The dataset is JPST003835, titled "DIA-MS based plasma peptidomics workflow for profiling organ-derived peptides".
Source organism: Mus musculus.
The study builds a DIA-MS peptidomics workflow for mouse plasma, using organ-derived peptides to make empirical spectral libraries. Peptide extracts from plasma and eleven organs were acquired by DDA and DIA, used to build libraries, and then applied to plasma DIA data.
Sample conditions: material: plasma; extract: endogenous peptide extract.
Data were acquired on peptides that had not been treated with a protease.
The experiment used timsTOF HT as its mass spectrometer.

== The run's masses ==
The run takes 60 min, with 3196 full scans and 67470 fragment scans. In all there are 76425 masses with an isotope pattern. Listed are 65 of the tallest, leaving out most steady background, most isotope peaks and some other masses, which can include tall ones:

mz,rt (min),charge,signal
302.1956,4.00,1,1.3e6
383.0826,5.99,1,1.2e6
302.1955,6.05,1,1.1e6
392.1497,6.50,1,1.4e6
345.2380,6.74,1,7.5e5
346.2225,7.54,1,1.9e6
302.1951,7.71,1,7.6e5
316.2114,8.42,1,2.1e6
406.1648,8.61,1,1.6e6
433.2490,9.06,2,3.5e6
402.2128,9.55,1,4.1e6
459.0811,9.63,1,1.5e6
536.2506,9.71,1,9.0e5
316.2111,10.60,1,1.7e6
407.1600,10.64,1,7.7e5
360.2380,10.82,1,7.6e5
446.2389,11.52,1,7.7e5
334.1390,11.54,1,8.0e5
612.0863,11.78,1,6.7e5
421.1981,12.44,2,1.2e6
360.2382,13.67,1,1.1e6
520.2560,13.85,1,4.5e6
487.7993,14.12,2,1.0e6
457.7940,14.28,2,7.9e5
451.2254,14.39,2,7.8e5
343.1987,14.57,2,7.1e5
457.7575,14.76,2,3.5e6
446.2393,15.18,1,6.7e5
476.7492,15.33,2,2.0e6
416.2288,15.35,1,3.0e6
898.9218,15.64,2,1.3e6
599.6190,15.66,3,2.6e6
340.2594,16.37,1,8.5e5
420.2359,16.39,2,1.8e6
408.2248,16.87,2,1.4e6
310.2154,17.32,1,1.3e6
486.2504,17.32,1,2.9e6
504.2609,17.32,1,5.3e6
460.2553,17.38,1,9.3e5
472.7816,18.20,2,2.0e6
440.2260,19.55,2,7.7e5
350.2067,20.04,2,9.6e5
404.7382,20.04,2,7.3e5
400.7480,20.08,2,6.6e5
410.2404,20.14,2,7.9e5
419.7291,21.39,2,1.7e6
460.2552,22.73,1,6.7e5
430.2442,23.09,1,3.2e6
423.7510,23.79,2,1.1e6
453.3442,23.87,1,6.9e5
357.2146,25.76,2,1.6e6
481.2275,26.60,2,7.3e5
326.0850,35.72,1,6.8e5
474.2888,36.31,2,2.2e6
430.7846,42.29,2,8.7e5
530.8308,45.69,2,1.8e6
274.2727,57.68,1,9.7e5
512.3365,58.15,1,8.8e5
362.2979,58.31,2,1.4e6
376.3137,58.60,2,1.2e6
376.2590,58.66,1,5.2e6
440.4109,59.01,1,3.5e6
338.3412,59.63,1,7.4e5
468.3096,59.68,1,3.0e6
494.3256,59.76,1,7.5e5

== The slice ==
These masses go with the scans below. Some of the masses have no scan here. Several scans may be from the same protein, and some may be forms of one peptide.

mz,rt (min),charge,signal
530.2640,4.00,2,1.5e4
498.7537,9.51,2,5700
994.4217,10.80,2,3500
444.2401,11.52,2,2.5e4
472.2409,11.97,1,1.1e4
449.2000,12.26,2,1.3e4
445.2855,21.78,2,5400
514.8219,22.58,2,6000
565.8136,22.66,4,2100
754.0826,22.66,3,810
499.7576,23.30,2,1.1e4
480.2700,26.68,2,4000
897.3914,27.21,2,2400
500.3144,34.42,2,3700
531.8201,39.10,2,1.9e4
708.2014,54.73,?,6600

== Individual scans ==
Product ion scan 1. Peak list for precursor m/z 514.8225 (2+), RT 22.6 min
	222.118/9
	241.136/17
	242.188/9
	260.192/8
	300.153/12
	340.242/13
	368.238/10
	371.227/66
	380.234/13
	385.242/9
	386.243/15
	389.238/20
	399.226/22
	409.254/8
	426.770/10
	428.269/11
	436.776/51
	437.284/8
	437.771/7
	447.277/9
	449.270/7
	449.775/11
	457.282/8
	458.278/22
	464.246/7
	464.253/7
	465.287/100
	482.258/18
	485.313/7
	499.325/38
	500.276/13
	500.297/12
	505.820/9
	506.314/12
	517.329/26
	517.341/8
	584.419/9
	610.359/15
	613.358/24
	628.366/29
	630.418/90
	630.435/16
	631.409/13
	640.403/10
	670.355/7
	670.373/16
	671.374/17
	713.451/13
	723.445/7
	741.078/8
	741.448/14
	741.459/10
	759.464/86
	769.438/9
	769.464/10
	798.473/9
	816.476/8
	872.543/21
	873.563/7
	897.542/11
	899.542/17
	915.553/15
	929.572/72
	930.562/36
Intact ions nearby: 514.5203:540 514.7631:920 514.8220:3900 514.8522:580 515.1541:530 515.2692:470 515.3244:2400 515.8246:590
Ion assignments:
- 260.192: y2 +KL
- 389.238: y3 +E
- 517.329: y4 +K
- 630.418: y5 +L
- 759.464: y6 +E
- 380.234: y6 2+
- 872.543: y7 +L
- 436.776: y7 2+
- 929.572: y8 +G
- 465.287: y8 2+
- 399.226: b4
- 640.403: b6 +LK
- 769.438: b7 +E
- 897.542: b8 +K
- 449.270: b8 2+
- 371.227: y3-H2O
- 499.325: y4-H2O
- 741.448: y6-H2O
- 428.269: y7-NH3 2+
- 242.188: a3
- 505.820: precursor-H2O 2+
- 506.314: precursor-NH3 2+
- 300.153: internal GLE
ID: VGLELKEKL (prob. 99%)

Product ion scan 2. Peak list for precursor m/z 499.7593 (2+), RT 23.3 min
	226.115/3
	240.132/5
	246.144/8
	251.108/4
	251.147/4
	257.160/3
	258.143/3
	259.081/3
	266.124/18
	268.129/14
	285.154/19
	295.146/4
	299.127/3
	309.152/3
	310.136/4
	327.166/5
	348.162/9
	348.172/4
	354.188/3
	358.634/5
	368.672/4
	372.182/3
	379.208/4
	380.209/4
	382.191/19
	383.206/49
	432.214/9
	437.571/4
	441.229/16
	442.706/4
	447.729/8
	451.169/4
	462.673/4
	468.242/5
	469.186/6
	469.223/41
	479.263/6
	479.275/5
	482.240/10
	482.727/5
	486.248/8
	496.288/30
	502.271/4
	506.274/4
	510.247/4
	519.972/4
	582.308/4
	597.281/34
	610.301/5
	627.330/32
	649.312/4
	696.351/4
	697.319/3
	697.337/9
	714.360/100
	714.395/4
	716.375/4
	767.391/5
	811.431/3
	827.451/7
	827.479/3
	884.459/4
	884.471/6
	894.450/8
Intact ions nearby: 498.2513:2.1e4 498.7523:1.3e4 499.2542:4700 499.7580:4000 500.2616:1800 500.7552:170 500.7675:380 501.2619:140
Ion assignments:
- 246.144: y2 +QV
- 383.206: y3 +H
- 496.288: y4 +I
- 627.330: y5 +M
- 714.360: y6 +S
- 827.451: y7 +L
- 884.471: y8 +G
- 285.154: b3 +NGL
- 372.182: b4 +S
- 479.263: y4-NH3
- 240.132: y4-NH3 2+
- 610.301: y5-NH3
- 696.351: y6-H2O
- 697.337: y6-NH3
- 268.129: b3-NH3
- 368.672: b7-NH3 2+
- 432.214: b8-H2O 2+
- 257.160: a3
- 258.143: internal GLS
- 266.124: internal HQ
- 379.208: internal IHQ
- 382.191: internal MIH
- 469.223: internal SMIH
- 510.247: internal MIHQ
ID: NGLSMIHQV (prob. 99%)

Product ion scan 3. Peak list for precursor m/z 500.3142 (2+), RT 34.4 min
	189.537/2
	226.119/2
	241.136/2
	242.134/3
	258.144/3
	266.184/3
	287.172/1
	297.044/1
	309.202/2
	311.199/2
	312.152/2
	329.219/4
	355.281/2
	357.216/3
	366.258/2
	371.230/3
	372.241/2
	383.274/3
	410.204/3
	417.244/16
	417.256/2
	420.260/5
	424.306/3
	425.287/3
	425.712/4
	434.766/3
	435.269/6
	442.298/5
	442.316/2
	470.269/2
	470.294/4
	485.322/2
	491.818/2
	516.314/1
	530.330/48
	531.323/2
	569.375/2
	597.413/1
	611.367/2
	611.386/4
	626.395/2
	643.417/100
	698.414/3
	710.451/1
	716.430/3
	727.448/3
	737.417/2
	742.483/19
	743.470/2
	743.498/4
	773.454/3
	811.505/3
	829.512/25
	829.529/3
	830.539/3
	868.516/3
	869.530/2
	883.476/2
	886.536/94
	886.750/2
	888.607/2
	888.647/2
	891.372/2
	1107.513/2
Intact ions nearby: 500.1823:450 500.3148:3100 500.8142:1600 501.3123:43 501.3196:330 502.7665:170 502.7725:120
Ion assignments:
- 417.244: y3 +REL
- 530.330: y4 +L
- 643.417: y5 +L
- 742.483: y6 +V
- 829.512: y7 +S
- 886.536: y8 +G
- 258.144: b3 +IGS
- 357.216: b4 +V
- 470.294: b5 +L
- 868.516: b8 +LRE
- 434.766: b8 2+
- 811.505: y7-H2O
- 329.219: a4
- 442.298: a5
- 383.274: internal LLR
ID: IGSVLLREL (prob. 99%)

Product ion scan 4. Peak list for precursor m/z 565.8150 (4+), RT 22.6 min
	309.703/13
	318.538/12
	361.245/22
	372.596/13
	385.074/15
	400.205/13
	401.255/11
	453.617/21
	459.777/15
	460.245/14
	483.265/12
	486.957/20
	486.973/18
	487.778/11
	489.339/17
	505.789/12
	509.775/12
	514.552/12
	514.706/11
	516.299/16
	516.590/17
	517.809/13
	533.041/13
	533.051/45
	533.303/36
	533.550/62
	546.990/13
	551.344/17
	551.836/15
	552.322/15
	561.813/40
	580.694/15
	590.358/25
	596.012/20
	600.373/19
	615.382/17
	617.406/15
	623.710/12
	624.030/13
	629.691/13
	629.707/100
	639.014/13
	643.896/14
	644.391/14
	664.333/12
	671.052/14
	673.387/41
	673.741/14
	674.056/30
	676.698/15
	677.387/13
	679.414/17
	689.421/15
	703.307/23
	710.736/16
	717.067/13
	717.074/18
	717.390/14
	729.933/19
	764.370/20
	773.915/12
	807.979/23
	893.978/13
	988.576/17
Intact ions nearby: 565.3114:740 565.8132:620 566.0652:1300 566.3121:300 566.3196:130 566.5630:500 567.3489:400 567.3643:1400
Ion assignments:
- 361.245: y3 +KLT
- 489.339: y4 +K
- 617.406: y5 +Q
- 988.576: y9
- 551.344: y10 2+ +I
- 615.382: y11 2+ +K
- 643.896: y12 2+ +G
- 679.414: y13 2+ +A
- 729.933: y14 2+ +T
- 486.957: y14 3+
- 807.979: y16 2+ +GV
- 629.707: y19 3+ +GSK
- 673.387: y20 3+ +M
- 703.307: b7
- 676.698: b20 3+
- 600.373: y5-NH3
- 764.370: b16-NH3 2+
ID: (ac)-AEMGSKGVTAGKIASNVQKKLT (prob. 98%)

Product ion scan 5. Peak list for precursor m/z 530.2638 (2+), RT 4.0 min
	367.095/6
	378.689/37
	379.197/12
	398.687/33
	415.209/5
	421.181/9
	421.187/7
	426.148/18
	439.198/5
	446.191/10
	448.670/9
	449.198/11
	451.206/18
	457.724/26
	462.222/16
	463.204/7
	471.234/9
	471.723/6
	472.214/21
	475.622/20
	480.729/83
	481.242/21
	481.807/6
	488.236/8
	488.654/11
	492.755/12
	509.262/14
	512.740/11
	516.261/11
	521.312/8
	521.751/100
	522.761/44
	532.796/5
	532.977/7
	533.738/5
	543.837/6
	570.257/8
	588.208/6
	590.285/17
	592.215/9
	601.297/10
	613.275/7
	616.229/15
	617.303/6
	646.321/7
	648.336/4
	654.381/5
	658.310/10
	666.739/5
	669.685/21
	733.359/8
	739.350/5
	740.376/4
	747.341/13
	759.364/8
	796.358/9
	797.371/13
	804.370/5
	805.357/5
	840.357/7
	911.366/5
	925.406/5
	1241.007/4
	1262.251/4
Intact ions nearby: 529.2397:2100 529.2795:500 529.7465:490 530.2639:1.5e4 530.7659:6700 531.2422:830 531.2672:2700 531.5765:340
Ion assignments: -
ID: no confident match

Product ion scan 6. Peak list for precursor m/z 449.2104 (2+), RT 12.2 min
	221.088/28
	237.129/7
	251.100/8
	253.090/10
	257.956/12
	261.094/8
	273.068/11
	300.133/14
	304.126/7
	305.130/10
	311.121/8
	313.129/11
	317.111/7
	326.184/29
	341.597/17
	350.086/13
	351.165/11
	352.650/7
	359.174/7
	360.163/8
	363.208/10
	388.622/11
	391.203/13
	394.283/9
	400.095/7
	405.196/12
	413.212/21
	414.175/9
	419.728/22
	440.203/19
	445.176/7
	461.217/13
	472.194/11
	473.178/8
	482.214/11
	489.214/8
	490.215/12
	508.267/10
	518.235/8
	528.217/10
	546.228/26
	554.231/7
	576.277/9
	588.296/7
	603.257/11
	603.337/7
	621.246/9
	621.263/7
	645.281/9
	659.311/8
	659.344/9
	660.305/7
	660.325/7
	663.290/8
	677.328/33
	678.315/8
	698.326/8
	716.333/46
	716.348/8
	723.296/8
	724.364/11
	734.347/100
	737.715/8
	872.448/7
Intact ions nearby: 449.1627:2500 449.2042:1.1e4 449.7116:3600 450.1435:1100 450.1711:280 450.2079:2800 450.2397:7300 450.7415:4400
Ion assignments:
- 326.184: y3 +HGL
- 413.212: y4 +S
- 576.277: y5 +Y
- 677.328: y6 +T
- 734.347: y7 +G
- 221.088: b2 +YG
- 659.311: y6-H2O
- 716.333: y7-H2O
- 304.126: b3-H2O
- 554.231: b5-H2O
- 440.203: precursor-H2O 2+
ID: YGTYSHGL (prob. 95%)

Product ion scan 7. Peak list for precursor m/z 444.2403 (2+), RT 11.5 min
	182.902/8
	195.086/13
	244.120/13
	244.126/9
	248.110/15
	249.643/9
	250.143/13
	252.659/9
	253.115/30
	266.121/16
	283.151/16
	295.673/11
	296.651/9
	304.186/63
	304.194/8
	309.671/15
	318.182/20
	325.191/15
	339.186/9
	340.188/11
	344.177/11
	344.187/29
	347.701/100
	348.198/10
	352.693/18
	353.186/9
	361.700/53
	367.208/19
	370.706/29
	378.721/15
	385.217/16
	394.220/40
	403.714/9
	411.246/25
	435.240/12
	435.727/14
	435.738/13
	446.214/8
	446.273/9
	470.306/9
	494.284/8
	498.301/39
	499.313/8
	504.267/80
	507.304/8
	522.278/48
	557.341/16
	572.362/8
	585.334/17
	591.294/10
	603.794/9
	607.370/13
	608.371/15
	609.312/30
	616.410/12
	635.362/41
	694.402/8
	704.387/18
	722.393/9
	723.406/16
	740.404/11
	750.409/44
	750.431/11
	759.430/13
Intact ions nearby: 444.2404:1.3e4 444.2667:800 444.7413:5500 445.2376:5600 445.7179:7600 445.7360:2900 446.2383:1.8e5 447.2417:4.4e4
Ion assignments:
- 253.115: y2 +SF
- 750.409: y7
- 195.086: b2 +HG
- 266.121: b3 +A
- 394.220: b4 +K
- 522.278: b5 +Q
- 635.362: b6 +L
- 318.182: b6 2+
- 722.393: b7 +S
- 361.700: b7 2+
- 348.198: y3-H2O
- 248.110: b3-H2O
- 504.267: b5-H2O
- 309.671: b6-NH3 2+
- 704.387: b7-H2O
- 352.693: b7-H2O 2+
- 353.186: b7-NH3 2+
- 494.284: a5
- 435.240: precursor-H2O 2+
- 435.727: precursor-NH3 2+
- 385.217: internal GAKQ
- 435.738: precursor-H2O 2+ isotope
ID: HGAKQLSF (prob. 99%)

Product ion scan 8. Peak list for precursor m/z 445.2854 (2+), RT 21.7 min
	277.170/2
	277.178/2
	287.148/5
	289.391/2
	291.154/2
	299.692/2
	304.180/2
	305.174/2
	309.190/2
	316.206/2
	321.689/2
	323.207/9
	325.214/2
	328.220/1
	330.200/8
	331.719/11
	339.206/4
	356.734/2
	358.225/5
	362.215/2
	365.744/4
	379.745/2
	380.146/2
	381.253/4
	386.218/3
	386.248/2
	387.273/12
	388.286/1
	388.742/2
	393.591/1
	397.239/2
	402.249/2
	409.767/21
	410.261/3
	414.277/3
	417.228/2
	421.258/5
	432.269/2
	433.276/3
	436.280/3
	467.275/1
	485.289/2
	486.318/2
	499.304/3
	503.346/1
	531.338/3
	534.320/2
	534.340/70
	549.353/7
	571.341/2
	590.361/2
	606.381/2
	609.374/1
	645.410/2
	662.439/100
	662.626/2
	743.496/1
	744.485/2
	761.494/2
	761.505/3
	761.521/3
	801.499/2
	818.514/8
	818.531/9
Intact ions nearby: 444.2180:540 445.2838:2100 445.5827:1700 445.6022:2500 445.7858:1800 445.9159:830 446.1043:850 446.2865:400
Ion assignments:
- 387.273: y3 +RVL
- 534.340: y4 +F
- 662.439: y5 +K
- 331.719: y5 2+
- 761.505: y6 +V
- 381.253: y6 2+
- 818.531: y7 +G
- 409.767: y7 2+
- 330.200: b6 2+
- 379.745: b7 2+ +V
- 645.410: y5-NH3
- 323.207: y5-NH3 2+
- 744.485: y6-NH3
- 801.499: y7-NH3
- 339.206: b4-NH3
- 485.289: b5-H2O
- 321.689: b6-NH3 2+
- 436.280: precursor-H2O 2+
- 304.180: internal FR
- 531.338: internal VKFR
ID: AGVKFRVL (prob. 99%)

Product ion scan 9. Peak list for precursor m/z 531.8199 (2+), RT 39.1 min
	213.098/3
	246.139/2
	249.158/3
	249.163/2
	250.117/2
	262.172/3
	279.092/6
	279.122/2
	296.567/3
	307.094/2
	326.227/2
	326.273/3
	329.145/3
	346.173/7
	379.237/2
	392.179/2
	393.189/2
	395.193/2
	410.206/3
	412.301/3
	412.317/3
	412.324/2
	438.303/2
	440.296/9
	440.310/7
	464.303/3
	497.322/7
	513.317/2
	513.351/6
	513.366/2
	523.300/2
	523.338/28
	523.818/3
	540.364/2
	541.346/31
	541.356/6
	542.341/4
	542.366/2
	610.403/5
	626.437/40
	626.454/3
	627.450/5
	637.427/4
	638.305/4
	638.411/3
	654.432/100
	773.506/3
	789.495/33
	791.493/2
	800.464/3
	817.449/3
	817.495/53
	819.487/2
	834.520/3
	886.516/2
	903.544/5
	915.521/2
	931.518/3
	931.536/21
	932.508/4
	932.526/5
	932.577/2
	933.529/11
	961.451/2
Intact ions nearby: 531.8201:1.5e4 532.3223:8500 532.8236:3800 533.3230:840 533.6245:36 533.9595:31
Ion assignments:
- 440.296: b4
- 541.346: b5 +T
- 654.432: b6 +L
- 817.495: b7 +Y
- 931.536: b8 +N
- 392.179: y3-NH3
- 523.338: b5-H2O
- 262.172: b5-H2O 2+
- 800.464: b7-NH3
- 412.301: a4
- 513.351: a5
- 626.437: a6
- 789.495: a7
- 903.544: a8
- 523.300: precursor-NH3 2+
ID: RGILTLYNL (prob. 98%)

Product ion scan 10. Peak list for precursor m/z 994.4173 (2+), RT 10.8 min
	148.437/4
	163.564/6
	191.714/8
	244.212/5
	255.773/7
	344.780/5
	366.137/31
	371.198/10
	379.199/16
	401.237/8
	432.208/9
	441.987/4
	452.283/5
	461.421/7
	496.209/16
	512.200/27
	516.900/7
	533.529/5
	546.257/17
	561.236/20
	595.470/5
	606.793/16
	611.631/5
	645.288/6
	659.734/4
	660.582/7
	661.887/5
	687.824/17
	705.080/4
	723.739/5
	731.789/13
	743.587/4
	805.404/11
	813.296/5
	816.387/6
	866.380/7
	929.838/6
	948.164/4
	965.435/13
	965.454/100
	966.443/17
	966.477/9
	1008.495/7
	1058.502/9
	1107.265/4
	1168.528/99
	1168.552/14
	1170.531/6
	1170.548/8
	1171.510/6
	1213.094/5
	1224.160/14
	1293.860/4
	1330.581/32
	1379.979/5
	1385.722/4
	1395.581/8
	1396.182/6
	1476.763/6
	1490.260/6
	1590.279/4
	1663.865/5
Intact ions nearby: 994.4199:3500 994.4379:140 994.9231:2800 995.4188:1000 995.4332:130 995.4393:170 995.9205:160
Ion assignments: -
ID: unidentified

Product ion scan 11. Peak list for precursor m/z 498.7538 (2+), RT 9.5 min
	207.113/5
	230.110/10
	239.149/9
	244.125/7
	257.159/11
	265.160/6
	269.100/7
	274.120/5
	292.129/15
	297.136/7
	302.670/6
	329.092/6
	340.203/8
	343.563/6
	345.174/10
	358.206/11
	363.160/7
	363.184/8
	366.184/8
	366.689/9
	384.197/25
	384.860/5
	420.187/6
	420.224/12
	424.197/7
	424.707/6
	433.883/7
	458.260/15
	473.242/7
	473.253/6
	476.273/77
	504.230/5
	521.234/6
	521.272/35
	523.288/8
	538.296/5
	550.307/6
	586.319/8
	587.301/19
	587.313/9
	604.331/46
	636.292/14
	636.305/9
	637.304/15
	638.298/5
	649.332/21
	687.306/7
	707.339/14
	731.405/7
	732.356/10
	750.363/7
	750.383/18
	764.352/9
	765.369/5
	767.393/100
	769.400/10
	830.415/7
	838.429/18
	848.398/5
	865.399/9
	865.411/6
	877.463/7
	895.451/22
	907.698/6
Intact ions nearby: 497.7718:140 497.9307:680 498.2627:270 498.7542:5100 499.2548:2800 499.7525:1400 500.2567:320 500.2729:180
Ion assignments:
- 476.273: y4
- 604.331: y5 +Q
- 302.670: y5 2+
- 767.393: y6 +Y
- 384.197: y6 2+
- 838.429: y7 +A
- 895.451: y8 +G
- 230.110: b3 +TGA
- 521.234: b5 +YQ
- 649.332: b6 +K
- 750.383: b7 +T
- 865.411: b8 +D
- 458.260: y4-H2O
- 586.319: y5-H2O
- 587.301: y5-NH3
- 750.363: y6-NH3
- 732.356: b7-H2O
- 366.689: b7-H2O 2+
- 424.197: b8-H2O 2+
- 257.159: internal QK
- 292.129: internal YQ
- 345.174: internal KTD
- 358.206: internal QKT
- 420.187: internal GAYQ
- 420.224: internal YQK
- 521.272: internal YQKT
ID: TGAYQKTDI (prob. 99%)

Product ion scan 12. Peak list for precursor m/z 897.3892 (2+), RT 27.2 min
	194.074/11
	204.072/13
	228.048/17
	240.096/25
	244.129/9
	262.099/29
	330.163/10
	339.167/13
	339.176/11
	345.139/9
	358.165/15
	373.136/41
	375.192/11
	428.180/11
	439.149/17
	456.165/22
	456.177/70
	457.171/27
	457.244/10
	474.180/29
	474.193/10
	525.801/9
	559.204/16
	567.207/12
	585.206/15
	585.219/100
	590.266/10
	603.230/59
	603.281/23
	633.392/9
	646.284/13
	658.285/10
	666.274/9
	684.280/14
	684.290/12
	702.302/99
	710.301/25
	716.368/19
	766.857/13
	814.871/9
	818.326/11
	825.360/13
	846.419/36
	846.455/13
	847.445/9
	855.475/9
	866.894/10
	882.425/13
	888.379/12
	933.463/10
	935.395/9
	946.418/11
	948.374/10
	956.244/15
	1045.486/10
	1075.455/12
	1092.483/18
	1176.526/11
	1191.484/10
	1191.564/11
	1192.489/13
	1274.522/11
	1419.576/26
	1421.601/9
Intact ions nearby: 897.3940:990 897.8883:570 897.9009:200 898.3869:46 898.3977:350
Ion assignments:
- 262.099: y2 +NE
- 375.192: y3 +L
- 846.419: y7
- 1092.483: y9 +DM
- 1191.564: y10 +V
- 373.136: b3 +(ac)-SQD
- 474.180: b4 +T
- 603.230: b5 +E
- 702.302: b6 +V
- 948.374: b8 +DM
- 1191.484: b10 +KD
- 1419.576: b12 +VE
- 710.301: b12 2+
- 766.857: b13 2+ +L
- 358.165: y3-NH3
- 1075.455: y9-NH3
- 240.096: b2-H2O
- 456.177: b4-H2O
- 585.219: b5-H2O
- 684.280: b6-H2O
- 814.871: b14-H2O 2+
- 345.139: a3
- 888.379: precursor-H2O 2+
- 244.129: internal KD
- 1192.489: b10 isotope
ID: (ac)-SQDTEVDMKDVELNE (prob. 99%)

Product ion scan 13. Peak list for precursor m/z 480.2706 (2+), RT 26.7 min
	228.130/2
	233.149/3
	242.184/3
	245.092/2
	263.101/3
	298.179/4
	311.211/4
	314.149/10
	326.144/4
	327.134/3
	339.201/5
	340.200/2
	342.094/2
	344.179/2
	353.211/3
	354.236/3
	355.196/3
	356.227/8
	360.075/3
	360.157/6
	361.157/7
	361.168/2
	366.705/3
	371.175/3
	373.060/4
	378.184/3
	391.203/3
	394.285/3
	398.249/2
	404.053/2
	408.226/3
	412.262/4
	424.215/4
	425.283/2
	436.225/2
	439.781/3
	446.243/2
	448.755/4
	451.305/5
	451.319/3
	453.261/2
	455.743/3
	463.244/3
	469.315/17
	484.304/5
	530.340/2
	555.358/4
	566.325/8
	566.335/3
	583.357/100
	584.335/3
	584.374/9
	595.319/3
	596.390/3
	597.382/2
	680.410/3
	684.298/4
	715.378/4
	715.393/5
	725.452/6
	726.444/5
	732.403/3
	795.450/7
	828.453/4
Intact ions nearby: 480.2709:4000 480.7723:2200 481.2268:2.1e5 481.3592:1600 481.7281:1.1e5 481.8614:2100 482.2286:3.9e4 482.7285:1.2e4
Ion assignments:
- 732.403: y6
- 366.705: y6 2+
- 228.130: b3 +GGL
- 356.227: b4 +K
- 469.315: b5 +L
- 583.357: b6 +N
- 680.410: b7 +P
- 263.101: y2-NH3
- 360.157: y3-NH3
- 715.378: y6-NH3
- 828.453: y7-NH3
- 339.201: b4-NH3
- 451.305: b5-H2O
- 566.325: b6-NH3
- 555.358: a6
- 242.184: internal LK
- 326.144: internal NPN
ID: GGLKLNPNF (prob. 75%) or NLKVQPFN (prob. 25%)
The fragments do not clearly separate these candidates.

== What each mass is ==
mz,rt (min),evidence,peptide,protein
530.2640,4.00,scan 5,no label,-
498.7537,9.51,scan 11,TGAYQKTDI,Ambp
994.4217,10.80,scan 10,no label,-
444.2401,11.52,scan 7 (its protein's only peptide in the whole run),HGAKQLSF,Abcg8 (rests on one peptide)
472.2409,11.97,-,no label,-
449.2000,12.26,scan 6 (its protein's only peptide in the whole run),YGTYSHGL,Cyp3a25 (rests on one peptide)
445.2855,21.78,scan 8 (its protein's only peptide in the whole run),AGVKFRVL,Pigq (rests on one peptide)
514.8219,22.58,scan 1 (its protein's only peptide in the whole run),VGLELKEKL,Eppk1 (rests on one peptide)
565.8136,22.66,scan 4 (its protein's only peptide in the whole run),(ac)-AEMGSKGVTAGKIASNVQKKLT,Bin1 (rests on one peptide)
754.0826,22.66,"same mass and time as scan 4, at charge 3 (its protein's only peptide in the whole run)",(ac)-AEMGSKGVTAGKIASNVQKKLT,Bin1 (rests on one peptide)
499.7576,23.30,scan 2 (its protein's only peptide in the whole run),NGLSMIHQV,Lyst (rests on one peptide)
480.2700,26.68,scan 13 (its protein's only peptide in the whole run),GGLKLNPNF (uncertain),"Selenbp2 (or a close relative), if the peptide is right (rests on one peptide)"
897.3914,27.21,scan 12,(ac)-SQDTEVDMKDVELNE,Slc3a2
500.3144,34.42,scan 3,IGSVLLREL,Ap3b1
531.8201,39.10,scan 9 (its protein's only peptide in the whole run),RGILTLYNL,Elovl2 (rests on one peptide)
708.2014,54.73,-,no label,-